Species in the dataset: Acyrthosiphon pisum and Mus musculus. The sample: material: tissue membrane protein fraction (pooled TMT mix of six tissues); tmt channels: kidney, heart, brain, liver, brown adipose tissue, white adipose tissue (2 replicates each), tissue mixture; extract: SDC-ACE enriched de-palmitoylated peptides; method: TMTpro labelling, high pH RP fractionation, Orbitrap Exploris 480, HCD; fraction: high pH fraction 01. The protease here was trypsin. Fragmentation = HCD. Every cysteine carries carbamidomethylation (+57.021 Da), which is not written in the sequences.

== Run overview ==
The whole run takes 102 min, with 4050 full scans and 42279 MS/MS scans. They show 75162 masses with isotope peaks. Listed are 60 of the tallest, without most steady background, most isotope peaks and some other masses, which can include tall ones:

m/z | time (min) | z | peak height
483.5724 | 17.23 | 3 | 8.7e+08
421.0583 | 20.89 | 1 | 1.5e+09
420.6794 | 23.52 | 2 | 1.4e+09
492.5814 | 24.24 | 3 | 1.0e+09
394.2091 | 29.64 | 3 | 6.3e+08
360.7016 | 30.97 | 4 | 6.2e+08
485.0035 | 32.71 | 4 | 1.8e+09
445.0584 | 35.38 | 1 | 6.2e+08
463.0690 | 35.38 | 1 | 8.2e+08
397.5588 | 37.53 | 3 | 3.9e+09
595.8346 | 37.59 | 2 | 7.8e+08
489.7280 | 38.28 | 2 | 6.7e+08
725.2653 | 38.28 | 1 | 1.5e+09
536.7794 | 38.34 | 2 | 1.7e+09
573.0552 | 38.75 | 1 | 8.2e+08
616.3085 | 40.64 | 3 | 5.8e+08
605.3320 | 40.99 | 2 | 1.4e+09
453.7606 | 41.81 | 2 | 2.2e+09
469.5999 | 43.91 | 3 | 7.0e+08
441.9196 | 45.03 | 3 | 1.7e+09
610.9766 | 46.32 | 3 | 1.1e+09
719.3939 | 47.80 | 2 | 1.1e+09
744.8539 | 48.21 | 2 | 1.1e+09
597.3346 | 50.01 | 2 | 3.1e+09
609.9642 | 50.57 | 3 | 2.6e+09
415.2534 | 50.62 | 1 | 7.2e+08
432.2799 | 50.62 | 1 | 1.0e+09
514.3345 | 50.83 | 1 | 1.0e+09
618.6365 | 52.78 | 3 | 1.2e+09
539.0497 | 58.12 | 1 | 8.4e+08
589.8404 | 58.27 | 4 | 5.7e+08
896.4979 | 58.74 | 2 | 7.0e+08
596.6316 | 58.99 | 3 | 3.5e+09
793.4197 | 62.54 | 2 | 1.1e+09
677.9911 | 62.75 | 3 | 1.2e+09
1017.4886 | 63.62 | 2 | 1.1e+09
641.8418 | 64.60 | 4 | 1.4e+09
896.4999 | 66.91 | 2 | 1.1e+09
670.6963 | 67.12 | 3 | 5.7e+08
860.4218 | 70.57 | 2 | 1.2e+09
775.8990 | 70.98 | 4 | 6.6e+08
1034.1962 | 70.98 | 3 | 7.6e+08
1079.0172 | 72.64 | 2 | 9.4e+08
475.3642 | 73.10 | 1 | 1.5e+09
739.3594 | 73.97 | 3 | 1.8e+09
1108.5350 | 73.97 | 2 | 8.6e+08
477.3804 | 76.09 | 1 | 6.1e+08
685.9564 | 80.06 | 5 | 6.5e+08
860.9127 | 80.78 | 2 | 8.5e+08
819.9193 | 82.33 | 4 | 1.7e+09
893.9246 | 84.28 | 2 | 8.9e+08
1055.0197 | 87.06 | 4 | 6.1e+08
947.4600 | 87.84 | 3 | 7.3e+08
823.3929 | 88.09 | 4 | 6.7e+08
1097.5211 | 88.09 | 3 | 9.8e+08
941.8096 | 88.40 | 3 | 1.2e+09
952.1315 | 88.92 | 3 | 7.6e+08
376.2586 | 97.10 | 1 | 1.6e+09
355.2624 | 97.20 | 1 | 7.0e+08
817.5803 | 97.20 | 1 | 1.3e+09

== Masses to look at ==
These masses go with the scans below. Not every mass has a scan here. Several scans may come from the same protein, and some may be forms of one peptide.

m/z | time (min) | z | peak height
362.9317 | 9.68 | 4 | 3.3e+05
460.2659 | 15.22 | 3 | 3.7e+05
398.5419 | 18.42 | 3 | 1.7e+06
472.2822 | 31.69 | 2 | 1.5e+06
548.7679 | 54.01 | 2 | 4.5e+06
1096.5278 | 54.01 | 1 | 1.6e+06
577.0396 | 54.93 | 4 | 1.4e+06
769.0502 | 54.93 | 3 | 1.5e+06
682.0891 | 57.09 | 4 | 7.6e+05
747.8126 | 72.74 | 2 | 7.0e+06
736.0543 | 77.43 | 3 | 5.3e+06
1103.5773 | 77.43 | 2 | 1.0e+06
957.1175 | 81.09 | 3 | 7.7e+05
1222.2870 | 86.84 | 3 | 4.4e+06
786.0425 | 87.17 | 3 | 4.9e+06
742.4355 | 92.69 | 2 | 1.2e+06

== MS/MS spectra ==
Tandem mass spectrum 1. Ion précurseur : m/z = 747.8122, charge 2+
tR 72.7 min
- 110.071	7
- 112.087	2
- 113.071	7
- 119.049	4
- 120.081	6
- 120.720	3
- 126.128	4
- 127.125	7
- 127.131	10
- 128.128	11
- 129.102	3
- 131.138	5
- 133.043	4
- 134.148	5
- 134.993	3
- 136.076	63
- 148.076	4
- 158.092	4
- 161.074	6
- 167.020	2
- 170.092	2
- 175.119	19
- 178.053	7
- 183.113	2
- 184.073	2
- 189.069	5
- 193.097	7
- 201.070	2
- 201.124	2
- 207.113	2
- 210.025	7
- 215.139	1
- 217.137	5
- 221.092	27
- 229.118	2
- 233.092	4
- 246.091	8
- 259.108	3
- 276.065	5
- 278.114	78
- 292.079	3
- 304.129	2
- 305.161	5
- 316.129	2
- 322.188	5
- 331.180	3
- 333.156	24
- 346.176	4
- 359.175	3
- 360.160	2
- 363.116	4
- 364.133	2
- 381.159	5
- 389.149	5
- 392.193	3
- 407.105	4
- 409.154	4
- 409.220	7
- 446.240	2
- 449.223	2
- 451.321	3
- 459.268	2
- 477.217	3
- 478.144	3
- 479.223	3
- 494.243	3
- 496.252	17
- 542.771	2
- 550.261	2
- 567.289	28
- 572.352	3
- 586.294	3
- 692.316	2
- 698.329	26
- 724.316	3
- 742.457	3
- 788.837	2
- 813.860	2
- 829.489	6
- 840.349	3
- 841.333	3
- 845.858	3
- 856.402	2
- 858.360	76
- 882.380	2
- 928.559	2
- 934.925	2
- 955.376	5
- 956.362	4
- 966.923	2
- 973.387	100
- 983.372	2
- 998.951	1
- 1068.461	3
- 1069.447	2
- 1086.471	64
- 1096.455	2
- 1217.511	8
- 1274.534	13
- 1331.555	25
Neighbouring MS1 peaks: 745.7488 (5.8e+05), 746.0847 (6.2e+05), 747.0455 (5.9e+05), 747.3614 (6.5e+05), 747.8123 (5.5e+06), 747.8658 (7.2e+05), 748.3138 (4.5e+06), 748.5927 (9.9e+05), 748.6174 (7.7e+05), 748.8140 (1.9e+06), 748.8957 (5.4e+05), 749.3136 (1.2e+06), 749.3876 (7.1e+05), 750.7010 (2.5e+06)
Fragment annotation: 175.119 = y1, 322.188 = y2, 409.220 = y3, 496.252 = y4, 567.289 = y5, 698.329 = y6, 858.360 = y7, 973.387 = y8, 1086.471 = y9, 1217.511 = y10, 1274.534 = y11, 1331.555 = y12, 221.092 = b2, 278.114 = b3, 409.154 = b4, 158.092 = y1-NH3, 305.161 = y2-NH3, 392.193 = y3-NH3, 479.223 = y4-NH3, 550.261 = y5-NH3, 840.349 = y7-H2O, 841.333 = y7-NH3, 955.376 = y8-H2O, 956.362 = y8-NH3, 1068.461 = y9-H2O, 1069.447 = y9-NH3, 193.097 = a2, 381.159 = a4, 161.074 = GM-CO internal, 189.069 = GM internal, 201.124 = LD-CO internal, 229.118 = LD internal, 246.091 = GGM internal, 276.065 = DC internal, 292.079 = CM internal, 359.175 = GGML internal, 360.160 = MLD internal, 363.116 = CMA internal, 389.149 = LDC internal, 407.105 = DCM internal, 478.144 = DCMA internal, 112.087 = R-NH3 immonium, 120.081 = F immonium, 133.043 = C(cam) immonium, 136.076 = Y immonium
Call: YGGMLDCMASSFR, probability 0.99
Protein: Solute carrier family 25 member 45 (Slc25a45, Q8CFJ7)

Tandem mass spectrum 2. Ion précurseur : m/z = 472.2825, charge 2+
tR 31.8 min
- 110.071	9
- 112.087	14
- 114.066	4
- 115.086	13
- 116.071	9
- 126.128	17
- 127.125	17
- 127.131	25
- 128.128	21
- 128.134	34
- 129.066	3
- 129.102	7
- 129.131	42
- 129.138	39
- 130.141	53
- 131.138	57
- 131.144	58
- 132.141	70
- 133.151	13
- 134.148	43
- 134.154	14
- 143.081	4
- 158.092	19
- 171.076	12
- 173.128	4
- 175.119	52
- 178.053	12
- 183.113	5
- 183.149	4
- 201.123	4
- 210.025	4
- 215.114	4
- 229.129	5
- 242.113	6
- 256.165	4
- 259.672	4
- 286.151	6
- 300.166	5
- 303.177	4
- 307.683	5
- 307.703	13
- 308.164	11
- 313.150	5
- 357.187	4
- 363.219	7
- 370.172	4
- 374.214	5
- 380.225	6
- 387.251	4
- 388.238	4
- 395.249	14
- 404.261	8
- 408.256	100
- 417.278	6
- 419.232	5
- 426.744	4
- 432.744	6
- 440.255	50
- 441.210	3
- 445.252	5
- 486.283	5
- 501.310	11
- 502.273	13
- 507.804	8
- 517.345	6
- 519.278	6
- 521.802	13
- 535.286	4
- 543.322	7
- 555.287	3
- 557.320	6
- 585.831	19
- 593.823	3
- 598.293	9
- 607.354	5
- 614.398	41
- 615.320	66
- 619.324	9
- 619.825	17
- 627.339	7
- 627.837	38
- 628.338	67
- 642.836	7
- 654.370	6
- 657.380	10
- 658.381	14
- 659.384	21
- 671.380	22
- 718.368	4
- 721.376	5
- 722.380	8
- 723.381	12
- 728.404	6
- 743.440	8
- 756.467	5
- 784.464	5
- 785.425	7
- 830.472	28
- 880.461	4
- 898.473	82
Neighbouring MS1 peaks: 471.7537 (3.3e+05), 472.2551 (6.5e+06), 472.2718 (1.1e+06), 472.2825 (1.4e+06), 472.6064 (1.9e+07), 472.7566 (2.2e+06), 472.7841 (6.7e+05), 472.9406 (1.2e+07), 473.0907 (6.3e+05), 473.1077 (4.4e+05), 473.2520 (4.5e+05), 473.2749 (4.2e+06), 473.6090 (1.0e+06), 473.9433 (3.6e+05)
Fragment annotation: 175.119 = y1, 404.261 = y3, 517.345 = y4, 614.398 = y5, 307.703 = y5(2+), 743.440 = y6, 830.472 = y7, 201.123 = b2, 158.092 = y1-NH3, 363.219 = y6-H2O(2+), 183.113 = b2-H2O, 173.128 = a2, 112.087 = R-NH3 immonium
Call: ISEPLKTR, probability 0.90
Protein: Hexokinase-1 (Hk1, P17710)

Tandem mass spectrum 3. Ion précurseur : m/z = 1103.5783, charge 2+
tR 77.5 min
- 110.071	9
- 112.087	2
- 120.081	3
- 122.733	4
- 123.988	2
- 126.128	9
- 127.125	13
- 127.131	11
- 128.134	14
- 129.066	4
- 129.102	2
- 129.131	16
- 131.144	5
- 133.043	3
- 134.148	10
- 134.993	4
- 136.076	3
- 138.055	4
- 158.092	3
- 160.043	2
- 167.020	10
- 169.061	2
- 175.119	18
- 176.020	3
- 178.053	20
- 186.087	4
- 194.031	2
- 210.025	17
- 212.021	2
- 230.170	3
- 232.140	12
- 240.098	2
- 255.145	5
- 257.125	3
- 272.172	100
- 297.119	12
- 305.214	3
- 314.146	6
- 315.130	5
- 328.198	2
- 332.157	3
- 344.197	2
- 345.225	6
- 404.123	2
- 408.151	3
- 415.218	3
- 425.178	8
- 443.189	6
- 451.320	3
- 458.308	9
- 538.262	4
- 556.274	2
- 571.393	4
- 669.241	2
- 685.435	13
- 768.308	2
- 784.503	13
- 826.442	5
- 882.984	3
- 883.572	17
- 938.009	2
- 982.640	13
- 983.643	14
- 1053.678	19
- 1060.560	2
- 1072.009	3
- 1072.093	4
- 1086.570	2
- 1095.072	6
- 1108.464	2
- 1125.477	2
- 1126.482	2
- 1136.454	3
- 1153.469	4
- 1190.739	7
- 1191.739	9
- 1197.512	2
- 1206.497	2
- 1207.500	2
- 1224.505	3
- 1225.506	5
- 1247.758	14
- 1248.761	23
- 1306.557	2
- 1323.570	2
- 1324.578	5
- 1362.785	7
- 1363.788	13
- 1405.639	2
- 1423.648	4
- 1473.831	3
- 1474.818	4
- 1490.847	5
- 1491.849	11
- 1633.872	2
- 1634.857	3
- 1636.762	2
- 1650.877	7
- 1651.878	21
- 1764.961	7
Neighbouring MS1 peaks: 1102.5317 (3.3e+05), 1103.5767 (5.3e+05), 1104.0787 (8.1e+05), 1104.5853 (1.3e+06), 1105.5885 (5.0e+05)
Fragment annotation: 175.119 = y1, 232.140 = y2, 345.225 = y3, 458.308 = y4, 571.393 = y5, 685.435 = y6, 784.503 = y7, 883.572 = y8, 982.640 = y9, 1053.678 = y10, 1190.739 = y11, 1247.758 = y12, 1362.785 = y13, 1490.847 = y14, 1650.877 = y15, 315.130 = b3, 443.189 = b4, 556.274 = b5, 1153.469 = b10, 1224.505 = b11, 1323.570 = b12, 158.092 = y1-NH3, 328.198 = y3-NH3, 169.061 = b2-H2O, 297.119 = b3-H2O, 425.178 = b4-H2O, 538.262 = b5-H2O, 1206.497 = b11-H2O, 1306.557 = b12-NH3, 1125.477 = a10, 314.146 = GQQ internal, 404.123 = CQD internal, 110.071 = H immonium, 112.087 = R-NH3 immonium, 133.043 = C(cam) immonium, 983.643 = y9 M+1, 1126.482 = a10 M+1, 1191.739 = y11 M+1, 1207.500 = b11-H2O M+1
Call: EGQQLCQDGHAVVVNILIGR, probability 0.99
Protein: 2-hydroxyacyl-CoA lyase 2 (Ilvbl, Q8BU33)

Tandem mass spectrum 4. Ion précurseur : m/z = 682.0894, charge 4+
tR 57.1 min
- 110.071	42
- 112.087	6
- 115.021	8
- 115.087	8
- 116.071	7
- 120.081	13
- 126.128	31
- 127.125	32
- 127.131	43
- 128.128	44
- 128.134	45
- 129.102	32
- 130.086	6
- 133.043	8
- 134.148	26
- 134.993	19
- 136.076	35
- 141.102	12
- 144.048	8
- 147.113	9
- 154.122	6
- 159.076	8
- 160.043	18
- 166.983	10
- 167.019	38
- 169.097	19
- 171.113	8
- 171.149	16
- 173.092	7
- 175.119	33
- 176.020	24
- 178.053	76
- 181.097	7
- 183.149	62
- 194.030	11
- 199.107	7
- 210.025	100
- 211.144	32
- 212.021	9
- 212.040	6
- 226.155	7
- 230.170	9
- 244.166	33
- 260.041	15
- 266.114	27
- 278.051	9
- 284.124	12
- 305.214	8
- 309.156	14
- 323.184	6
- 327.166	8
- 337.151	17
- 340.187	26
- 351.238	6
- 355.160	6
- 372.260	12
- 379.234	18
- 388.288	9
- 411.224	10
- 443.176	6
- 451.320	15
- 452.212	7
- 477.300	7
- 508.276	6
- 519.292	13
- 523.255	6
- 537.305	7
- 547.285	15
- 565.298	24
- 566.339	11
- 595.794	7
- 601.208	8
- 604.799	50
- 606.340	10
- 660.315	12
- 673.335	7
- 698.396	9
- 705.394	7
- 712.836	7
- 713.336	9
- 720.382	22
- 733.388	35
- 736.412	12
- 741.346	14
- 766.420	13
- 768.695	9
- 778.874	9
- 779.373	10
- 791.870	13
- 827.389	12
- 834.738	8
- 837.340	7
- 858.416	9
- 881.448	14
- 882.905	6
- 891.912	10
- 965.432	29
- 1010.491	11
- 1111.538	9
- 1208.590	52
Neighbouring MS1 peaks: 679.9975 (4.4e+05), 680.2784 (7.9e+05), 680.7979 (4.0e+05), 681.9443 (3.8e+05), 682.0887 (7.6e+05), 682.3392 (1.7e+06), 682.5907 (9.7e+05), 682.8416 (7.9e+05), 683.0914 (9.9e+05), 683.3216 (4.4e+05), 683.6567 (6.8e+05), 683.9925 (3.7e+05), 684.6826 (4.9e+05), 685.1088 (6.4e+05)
Fragment annotation: 147.113 = y1, 244.166 = y2, 372.260 = y3, 566.339 = y5, 766.420 = y7, 881.448 = y8, 1010.491 = y9, 1111.538 = y10, 1208.590 = y11, 604.799 = y11(2+), 712.836 = y13(2+), 741.346 = y14(2+), 791.870 = y15(2+), 827.389 = y16(2+), 891.912 = y17(2+), 284.124 = b3, 355.160 = b4, 452.212 = b5, 565.298 = b6, 733.388 = b8, 129.102 = y1-H2O, 130.086 = y1-NH3, 226.155 = y2-H2O, 595.794 = y11-H2O(2+), 660.315 = y12-H2O(2+), 882.905 = y17-H2O(2+), 266.114 = b3-H2O, 337.151 = b4-H2O, 547.285 = b6-H2O, 159.076 = a2, 327.166 = a4, 537.305 = a6, 705.394 = a8, 323.184 = GHK internal, 340.187 = PLE internal, 379.234 = PAPI internal, 411.224 = APLE internal, 443.176 = PTED internal, 508.276 = PAPLE internal, 110.071 = H immonium, 713.336 = y13(2+) M+1
Call: EGPAPIPAPLEATGSEPTEDAEGHKPK, probability 0.99
Protein: Na(+)/H(+) exchange regulatory cofactor NHE-RF3 (Pdzk1, Q9JIL4)

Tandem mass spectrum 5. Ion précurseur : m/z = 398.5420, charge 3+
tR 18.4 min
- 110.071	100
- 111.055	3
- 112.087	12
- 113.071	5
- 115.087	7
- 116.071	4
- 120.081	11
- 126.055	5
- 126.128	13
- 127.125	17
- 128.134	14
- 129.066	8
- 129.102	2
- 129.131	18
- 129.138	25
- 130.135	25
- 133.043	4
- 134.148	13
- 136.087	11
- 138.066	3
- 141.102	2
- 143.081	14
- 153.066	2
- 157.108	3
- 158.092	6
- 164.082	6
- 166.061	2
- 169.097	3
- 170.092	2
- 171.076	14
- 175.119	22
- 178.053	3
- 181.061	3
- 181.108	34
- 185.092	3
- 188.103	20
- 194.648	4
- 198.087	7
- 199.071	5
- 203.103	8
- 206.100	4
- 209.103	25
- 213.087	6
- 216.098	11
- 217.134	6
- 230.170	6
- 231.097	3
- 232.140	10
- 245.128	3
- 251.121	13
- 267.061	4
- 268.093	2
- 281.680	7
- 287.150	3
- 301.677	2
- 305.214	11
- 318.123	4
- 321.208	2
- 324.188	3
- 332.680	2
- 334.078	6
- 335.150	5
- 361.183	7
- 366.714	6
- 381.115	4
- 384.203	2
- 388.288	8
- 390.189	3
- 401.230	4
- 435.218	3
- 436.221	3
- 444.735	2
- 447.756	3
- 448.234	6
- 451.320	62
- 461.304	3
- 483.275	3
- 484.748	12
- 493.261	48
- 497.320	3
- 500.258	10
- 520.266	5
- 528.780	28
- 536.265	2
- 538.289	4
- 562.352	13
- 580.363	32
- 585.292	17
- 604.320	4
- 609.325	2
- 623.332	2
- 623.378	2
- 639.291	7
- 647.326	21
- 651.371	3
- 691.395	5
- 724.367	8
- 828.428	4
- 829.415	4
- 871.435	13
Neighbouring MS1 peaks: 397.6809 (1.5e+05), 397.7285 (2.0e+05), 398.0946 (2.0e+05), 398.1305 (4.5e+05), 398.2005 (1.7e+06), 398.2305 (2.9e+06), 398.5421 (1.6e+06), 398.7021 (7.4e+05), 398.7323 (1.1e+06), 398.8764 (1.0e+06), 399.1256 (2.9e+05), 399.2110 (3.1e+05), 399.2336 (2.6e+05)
Fragment annotation: 175.119 = y1, 335.150 = y2, 448.234 = y3, 585.292 = y4, 444.735 = y6(2+), 493.261 = y7(2+), 528.780 = y8(2+), 209.103 = b2, 609.325 = b5, 157.108 = y1-H2O, 158.092 = y1-NH3, 318.123 = y2-NH3, 724.367 = y5-NH3, 871.435 = y6-NH3, 436.221 = y6-NH3(2+), 484.748 = y7-NH3(2+), 520.266 = y8-NH3(2+), 435.218 = b4-H2O, 181.108 = a2, 401.230 = PFR internal, 538.289 = PFRH internal, 651.371 = PFRHI internal, 110.071 = H immonium, 112.087 = R-NH3 immonium, 120.081 = F immonium, 133.043 = C(cam) immonium
Call: HAPFRHICR, probability 0.99
Protein: Inositol 1,4,5-trisphosphate-gated calcium channel ITPR1 (Itpr1, P11881)

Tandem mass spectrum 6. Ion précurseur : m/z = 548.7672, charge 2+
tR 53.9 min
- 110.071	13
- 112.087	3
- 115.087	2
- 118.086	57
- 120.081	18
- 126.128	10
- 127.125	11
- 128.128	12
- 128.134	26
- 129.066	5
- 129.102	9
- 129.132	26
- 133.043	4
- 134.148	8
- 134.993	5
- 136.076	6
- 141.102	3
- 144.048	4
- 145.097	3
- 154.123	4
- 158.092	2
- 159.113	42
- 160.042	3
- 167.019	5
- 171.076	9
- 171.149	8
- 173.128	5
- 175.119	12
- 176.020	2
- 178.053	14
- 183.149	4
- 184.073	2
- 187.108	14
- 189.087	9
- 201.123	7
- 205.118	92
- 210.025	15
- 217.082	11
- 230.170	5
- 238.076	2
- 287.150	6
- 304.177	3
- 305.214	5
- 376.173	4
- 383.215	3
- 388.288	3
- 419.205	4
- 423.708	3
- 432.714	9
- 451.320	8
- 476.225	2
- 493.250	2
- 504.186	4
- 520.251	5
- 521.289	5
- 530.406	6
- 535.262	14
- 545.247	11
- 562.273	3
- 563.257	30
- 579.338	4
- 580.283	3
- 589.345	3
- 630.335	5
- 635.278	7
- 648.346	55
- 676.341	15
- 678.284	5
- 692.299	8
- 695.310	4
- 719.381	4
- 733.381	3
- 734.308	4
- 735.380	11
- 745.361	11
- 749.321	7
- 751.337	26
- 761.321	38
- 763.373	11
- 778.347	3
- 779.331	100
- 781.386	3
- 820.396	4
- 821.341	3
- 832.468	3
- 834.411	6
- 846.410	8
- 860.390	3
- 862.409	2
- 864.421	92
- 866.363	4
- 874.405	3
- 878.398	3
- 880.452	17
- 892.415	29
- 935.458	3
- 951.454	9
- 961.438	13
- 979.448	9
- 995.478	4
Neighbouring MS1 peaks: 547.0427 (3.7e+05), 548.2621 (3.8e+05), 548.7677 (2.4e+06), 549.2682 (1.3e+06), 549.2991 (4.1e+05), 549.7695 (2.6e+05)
Fragment annotation: 118.086 = y1, 205.118 = y2, 733.381 = y7, 880.452 = y8, 995.478 = y9, 217.082 = b2, 520.251 = b4, 635.278 = b5, 692.299 = b6, 779.331 = b7, 892.415 = b8, 979.448 = b9, 187.108 = y2-H2O, 761.321 = b7-H2O, 874.405 = b8-H2O, 961.438 = b9-H2O, 189.087 = a2, 751.337 = a7, 864.421 = a8, 951.454 = a9, 419.205 = DFR internal, 476.225 = FRDG internal, 112.087 = R-NH3 immonium, 120.081 = F immonium
Call: TDFRDGSISV, probability 0.99
Protein: 2-hydroxyacyl-CoA lyase 2 (Ilvbl, Q8BU33)

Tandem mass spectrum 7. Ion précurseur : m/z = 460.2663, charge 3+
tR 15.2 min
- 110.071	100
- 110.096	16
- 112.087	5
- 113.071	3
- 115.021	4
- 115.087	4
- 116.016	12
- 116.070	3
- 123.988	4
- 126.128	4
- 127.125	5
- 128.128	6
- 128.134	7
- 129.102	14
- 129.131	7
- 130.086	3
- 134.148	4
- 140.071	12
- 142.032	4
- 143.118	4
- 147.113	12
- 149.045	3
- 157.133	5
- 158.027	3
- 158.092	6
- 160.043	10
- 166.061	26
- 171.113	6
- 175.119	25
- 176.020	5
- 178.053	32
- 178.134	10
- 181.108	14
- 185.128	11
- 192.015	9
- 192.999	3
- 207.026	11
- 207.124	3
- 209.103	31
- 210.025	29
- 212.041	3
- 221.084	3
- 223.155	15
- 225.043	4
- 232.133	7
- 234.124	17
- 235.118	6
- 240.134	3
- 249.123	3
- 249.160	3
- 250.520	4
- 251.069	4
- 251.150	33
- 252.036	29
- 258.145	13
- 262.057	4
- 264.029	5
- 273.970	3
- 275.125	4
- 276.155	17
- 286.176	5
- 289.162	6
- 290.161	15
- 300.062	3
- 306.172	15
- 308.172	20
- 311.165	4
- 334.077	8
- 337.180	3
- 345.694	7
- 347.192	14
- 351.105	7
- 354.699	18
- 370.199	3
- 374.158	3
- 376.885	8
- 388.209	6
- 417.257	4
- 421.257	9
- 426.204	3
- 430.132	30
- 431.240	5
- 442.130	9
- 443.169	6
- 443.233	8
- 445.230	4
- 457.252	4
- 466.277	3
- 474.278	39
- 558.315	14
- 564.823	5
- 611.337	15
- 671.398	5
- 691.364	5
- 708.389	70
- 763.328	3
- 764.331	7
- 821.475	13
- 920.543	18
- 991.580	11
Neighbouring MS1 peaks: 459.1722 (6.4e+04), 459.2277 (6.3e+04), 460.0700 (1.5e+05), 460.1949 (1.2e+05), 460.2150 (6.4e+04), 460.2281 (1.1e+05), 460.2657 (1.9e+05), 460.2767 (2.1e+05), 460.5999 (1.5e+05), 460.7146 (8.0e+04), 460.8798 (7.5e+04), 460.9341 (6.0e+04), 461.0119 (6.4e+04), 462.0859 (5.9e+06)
Fragment annotation: 175.119 = y1, 289.162 = y3, 417.257 = y4, 474.278 = y5, 611.337 = y6, 306.172 = y6(2+), 708.389 = y7, 354.699 = y7(2+), 821.475 = y8, 920.543 = y9, 991.580 = y10, 564.823 = y11(2+), 376.885 = y11(3+), 251.150 = b2, 388.209 = b3, 558.315 = b5, 671.398 = b6, 158.092 = y1-NH3, 457.252 = y5-NH3, 691.364 = y7-NH3, 370.199 = b3-H2O, 223.155 = a2, 308.172 = HAV internal, 421.257 = HAVI internal, 445.230 = HHAV internal, 110.071 = H immonium, 112.087 = R-NH3 immonium
Call: LHHAVIPHGKGGR, probability 0.99
Protein: NADH dehydrogenase [ubiquinone] 1 alpha subcomplex subunit 9, mitochondrial (Ndufa9, Q9DC69)

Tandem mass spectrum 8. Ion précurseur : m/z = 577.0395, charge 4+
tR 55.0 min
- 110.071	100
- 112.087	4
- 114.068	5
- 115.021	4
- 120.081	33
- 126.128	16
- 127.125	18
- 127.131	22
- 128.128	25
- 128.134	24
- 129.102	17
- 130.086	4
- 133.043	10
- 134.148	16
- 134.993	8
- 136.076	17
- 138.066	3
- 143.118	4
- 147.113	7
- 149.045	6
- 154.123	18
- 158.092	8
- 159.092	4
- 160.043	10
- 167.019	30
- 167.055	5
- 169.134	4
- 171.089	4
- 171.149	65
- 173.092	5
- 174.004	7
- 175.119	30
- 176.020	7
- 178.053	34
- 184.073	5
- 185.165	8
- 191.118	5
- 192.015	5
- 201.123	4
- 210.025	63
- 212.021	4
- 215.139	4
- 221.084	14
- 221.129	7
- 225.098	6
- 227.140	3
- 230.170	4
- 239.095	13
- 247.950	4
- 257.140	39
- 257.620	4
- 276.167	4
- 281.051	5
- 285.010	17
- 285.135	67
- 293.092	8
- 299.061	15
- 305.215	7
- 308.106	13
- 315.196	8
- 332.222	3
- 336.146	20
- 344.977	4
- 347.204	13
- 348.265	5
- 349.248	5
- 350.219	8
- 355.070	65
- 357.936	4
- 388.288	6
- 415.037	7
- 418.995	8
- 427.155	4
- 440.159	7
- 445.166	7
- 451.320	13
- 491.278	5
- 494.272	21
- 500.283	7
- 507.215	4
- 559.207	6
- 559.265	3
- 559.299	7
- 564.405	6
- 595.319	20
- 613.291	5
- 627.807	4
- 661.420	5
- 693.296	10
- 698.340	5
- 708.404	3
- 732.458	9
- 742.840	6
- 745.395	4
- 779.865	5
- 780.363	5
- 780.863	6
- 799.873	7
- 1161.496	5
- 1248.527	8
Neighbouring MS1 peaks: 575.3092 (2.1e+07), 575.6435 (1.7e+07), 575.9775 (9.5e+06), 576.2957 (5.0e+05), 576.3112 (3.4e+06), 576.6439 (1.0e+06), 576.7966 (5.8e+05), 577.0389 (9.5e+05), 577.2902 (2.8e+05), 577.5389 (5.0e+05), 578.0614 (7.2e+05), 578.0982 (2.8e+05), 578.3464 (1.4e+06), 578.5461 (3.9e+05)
Fragment annotation: 175.119 = y1, 276.167 = y2, 347.204 = y3, 595.319 = y5, 708.404 = y6, 350.219 = b3, 494.272 = b5, 613.291 = b12(2+), 698.340 = b14(2+), 158.092 = y1-NH3, 745.395 = y14-H2O(2+), 185.165 = a2, 110.071 = H immonium, 112.087 = R-NH3 immonium, 120.081 = F immonium, 133.043 = C(cam) immonium
Call: LVHSGSGCRSPSLGSDLTFATR, probability 0.90
Protein: Beta-2-syntrophin (Sntb2, Q61235)

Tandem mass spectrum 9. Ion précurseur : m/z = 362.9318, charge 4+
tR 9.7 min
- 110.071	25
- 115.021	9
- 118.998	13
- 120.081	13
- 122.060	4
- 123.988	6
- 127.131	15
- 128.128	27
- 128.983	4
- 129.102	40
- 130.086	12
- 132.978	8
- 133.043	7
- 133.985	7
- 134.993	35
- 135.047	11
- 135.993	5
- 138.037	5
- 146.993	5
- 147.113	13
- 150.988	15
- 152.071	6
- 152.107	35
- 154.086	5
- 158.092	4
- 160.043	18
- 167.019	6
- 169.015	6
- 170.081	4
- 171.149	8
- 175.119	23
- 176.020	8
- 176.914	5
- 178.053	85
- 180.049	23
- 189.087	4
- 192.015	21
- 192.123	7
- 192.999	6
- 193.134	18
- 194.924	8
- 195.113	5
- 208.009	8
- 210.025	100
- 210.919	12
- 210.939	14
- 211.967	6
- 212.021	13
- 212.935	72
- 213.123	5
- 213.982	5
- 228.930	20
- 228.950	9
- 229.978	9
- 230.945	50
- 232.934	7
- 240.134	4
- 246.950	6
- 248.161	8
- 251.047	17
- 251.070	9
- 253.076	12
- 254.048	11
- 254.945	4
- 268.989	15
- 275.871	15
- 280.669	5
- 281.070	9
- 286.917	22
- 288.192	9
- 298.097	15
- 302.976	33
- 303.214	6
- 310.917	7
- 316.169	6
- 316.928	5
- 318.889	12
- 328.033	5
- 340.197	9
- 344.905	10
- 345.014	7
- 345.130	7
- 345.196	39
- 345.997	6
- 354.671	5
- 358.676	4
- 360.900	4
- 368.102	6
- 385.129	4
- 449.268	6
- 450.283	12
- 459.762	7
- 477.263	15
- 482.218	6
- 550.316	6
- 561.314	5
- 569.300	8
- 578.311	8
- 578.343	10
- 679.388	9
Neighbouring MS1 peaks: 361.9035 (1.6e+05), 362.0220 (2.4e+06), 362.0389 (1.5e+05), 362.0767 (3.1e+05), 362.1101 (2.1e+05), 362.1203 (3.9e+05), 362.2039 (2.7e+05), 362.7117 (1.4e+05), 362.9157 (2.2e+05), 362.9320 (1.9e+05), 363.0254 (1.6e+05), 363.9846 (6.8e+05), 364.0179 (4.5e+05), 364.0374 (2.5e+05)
Fragment annotation: 175.119 = y1, 303.214 = y2, 450.283 = y3, 578.343 = y4, 679.388 = y5, 340.197 = y5(2+), 298.097 = b2, 385.129 = b3, 158.092 = y1-NH3, 561.314 = y4-NH3, 459.762 = y7-NH3(2+), 133.043 = a1, 358.676 = prec-NH3(4+), 110.071 = H immonium, 120.081 = F immonium
Call: CHSEQKTQFKR, probability 0.90
Protein: Na(+)/H(+) exchange regulatory cofactor NHE-RF3 (Pdzk1, Q9JIL4)

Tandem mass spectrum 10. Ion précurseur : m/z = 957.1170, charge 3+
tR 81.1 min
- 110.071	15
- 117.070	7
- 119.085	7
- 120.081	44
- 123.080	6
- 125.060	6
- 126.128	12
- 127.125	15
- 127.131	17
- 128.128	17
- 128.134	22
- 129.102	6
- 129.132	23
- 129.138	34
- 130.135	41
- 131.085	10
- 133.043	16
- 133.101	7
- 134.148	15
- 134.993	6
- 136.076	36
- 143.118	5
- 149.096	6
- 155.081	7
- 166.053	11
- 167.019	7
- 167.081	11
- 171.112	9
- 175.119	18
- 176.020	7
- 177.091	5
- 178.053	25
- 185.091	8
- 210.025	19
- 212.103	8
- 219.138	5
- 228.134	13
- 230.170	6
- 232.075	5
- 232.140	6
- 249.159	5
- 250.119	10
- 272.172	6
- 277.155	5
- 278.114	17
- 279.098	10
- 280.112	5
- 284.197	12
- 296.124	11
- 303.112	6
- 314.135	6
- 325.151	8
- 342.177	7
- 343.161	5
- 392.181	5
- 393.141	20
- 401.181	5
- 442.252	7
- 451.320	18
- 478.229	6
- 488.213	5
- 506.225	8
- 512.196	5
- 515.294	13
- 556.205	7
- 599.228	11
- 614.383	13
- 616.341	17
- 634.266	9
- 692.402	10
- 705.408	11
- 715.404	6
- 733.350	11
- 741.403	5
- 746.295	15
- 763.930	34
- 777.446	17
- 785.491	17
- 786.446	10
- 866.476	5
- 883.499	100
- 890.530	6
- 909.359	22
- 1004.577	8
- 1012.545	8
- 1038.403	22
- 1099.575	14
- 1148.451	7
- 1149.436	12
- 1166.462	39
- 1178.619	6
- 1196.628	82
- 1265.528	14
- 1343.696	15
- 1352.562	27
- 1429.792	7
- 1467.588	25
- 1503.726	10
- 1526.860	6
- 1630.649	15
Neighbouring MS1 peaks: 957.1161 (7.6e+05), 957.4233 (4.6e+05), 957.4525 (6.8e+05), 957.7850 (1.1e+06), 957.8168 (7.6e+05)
Fragment annotation: 175.119 = y1, 515.294 = y5, 616.341 = y6, 786.446 = y8, 883.499 = y9, 442.252 = y9(2+), 1012.545 = y10, 1099.575 = y11, 1196.628 = y12, 1343.696 = y13, 1503.726 = y14, 228.134 = b2, 733.350 = b7, 866.476 = y9-NH3, 1178.619 = y12-H2O, 296.124 = PSE-H2O internal, 303.112 = CAA internal, 314.135 = PSE internal, 343.161 = PSGT internal, 506.225 = PSGTY internal, 634.266 = PSFCAA internal, 120.081 = F immonium, 133.043 = C(cam) immonium, 136.076 = Y immonium
Call: INPSGTYPSFCAACFPSEPGLTGPSVR, probability 0.90
Protein: Methionine--tRNA ligase, mitochondrial (Mars2, Q499X9)

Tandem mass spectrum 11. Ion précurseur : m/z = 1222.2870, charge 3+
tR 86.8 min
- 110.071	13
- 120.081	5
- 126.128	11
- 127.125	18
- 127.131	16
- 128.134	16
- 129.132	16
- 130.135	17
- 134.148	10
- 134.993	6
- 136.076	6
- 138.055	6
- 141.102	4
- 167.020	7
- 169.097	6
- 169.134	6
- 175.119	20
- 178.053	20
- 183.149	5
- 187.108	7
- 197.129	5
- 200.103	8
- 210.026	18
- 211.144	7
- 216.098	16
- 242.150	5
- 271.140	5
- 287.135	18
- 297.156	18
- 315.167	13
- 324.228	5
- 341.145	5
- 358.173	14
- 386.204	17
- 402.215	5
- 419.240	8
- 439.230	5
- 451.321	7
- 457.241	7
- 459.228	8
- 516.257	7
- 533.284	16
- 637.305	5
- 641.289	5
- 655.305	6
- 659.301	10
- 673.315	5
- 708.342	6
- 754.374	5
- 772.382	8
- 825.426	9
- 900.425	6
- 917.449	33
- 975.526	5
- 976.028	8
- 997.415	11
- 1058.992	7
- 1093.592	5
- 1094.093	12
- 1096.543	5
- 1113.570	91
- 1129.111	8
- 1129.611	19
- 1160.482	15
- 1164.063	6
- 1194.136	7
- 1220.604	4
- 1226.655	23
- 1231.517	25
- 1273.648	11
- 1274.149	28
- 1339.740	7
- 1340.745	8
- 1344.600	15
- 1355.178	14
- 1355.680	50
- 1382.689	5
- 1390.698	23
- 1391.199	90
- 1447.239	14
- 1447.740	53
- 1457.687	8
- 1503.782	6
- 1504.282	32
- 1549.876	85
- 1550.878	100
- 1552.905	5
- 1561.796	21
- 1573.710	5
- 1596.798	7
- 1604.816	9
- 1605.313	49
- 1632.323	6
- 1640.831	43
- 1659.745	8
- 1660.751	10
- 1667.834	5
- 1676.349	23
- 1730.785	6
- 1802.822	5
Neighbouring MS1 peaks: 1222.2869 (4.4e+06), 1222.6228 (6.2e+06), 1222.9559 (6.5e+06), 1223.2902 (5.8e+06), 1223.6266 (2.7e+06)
Fragment annotation: 175.119 = y1, 419.240 = y3, 533.284 = y4, 917.449 = y8, 459.228 = y8(2+), 1113.570 = y10, 1226.655 = y11, 1339.740 = y12, 1549.876 = y14, 975.526 = y17(2+), 1093.592 = y19(2+), 1129.111 = y20(2+), 1273.648 = y22(2+), 1355.178 = y23(2+), 1390.698 = y24(2+), 1447.239 = y25(2+), 1503.782 = y26(2+), 1604.816 = y28(2+), 187.108 = b2, 315.167 = b3, 386.204 = b4, 457.241 = b5, 659.301 = b7, 772.382 = b8, 402.215 = y3-NH3, 516.257 = y4-NH3, 900.425 = y8-NH3, 1096.543 = y10-NH3, 169.097 = b2-H2O, 297.156 = b3-H2O, 439.230 = b5-H2O, 641.289 = b7-H2O, 754.374 = b8-H2O, 271.140 = QAA internal, 287.135 = SQA internal, 324.228 = PLI internal, 341.145 = ENP internal, 358.173 = SQAA internal, 110.071 = H immonium, 120.081 = F immonium, 136.076 = Y immonium, 976.028 = y17(2+) M+1, 1094.093 = y19(2+) M+1, 1129.611 = y20(2+) M+1, 1274.149 = y22(2+) M+1, 1340.745 = y12 M+1, 1550.878 = y14 M+1
Call: VSQAASDLLAYCEAHVREDPLIIPVPASENPFR, probability 0.99
Protein: Guanine nucleotide-binding protein G(I)/G(S)/G(O) subunit gamma-4 (Gng4, P50153)

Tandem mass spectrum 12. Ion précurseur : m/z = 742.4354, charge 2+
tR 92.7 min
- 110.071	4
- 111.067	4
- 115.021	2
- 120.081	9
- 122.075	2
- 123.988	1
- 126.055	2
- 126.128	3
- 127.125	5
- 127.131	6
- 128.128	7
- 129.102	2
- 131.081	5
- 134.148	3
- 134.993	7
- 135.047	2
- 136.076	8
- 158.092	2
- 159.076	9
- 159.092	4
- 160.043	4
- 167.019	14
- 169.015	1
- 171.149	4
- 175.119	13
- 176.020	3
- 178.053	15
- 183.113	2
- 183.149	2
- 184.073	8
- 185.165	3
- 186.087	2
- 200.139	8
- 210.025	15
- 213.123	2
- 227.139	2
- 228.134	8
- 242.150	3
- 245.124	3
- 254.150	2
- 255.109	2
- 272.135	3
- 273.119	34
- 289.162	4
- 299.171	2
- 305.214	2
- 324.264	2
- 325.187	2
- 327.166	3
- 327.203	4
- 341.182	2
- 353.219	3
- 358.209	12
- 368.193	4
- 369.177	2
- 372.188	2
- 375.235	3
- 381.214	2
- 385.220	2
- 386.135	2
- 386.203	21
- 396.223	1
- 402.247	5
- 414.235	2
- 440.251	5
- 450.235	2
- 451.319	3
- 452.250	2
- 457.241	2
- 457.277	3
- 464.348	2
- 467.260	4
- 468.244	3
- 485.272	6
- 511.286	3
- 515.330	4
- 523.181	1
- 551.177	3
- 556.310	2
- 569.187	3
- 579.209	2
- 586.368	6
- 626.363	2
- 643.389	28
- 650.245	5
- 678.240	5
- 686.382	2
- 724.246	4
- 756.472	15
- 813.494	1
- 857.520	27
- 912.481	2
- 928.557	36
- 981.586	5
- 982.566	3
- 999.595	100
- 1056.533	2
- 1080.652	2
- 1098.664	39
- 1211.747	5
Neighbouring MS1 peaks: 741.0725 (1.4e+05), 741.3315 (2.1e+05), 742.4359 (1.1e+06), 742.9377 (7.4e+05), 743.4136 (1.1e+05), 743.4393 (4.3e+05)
Fragment annotation: 175.119 = y1, 289.162 = y2, 402.247 = y3, 515.330 = y4, 586.368 = y5, 643.389 = y6, 756.472 = y7, 857.520 = y8, 928.557 = y9, 999.595 = y10, 1098.664 = y11, 1211.747 = y12, 159.076 = b2, 273.119 = b3, 386.203 = b4, 485.272 = b5, 556.310 = b6, 158.092 = y1-NH3, 272.135 = y2-NH3, 385.220 = y3-NH3, 626.363 = y6-NH3, 981.586 = y10-H2O, 982.566 = y10-NH3, 1080.652 = y11-H2O, 255.109 = b3-H2O, 368.193 = b4-H2O, 369.177 = b4-NH3, 467.260 = b5-H2O, 468.244 = b5-NH3, 131.081 = a2, 245.124 = a3, 358.209 = a4, 457.277 = a5, 186.087 = AN internal, 200.139 = NL-CO internal, 228.134 = NL internal, 242.150 = VAA internal, 299.171 = ANL internal, 327.203 = NLV internal
Call: SANLVAATLGAILNR, probability 0.99
Protein: Hexokinase-1 (Hk1, P17710)

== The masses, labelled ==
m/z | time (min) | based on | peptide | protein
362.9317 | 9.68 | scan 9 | CHSEQKTQFKR | Pdzk1
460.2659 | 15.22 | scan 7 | LHHAVIPHGKGGR | Ndufa9
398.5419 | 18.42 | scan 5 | HAPFRHICR | Itpr1
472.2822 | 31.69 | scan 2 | ISEPLKTR | Hk1
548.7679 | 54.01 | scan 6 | TDFRDGSISV | Ilvbl
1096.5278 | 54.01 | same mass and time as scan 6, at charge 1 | TDFRDGSISV | Ilvbl
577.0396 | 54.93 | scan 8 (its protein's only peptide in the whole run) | LVHSGSGCRSPSLGSDLTFATR | Sntb2 (rests on one peptide)
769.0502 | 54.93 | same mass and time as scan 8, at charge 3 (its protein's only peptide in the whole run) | LVHSGSGCRSPSLGSDLTFATR | Sntb2 (rests on one peptide)
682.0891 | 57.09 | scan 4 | EGPAPIPAPLEATGSEPTEDAEGHKPK | Pdzk1
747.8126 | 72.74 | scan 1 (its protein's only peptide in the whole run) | YGGMLDCMASSFR | Slc25a45 (rests on one peptide)
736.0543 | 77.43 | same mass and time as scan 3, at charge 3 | EGQQLCQDGHAVVVNILIGR | Ilvbl
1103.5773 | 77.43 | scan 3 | EGQQLCQDGHAVVVNILIGR | Ilvbl
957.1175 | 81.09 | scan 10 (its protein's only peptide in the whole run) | INPSGTYPSFCAACFPSEPGLTGPSVR | Mars2 (rests on one peptide)
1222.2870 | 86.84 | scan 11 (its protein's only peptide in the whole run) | VSQAASDLLAYCEAHVREDPLIIPVPASENPFR | Gng4 (rests on one peptide)
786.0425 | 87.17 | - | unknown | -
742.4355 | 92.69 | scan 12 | SANLVAATLGAILNR | Hk1

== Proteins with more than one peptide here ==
- Scans 2 and 12: 2 peptides of Hexokinase-1 (Hk1, P17710). These scans cover residues 438-452 and 828-835 of its 974 residues.
- Scans 3 and 6: 2 peptides of 2-hydroxyacyl-CoA lyase 2 (Ilvbl, Q8BU33). These scans cover residues 603-632 of its 632 residues.
- Scans 4 and 9: 2 peptides of Na(+)/H(+) exchange regulatory cofactor NHE-RF3 (Pdzk1, Q9JIL4). These scans cover residues 219-229 and 351-377 of its 519 residues.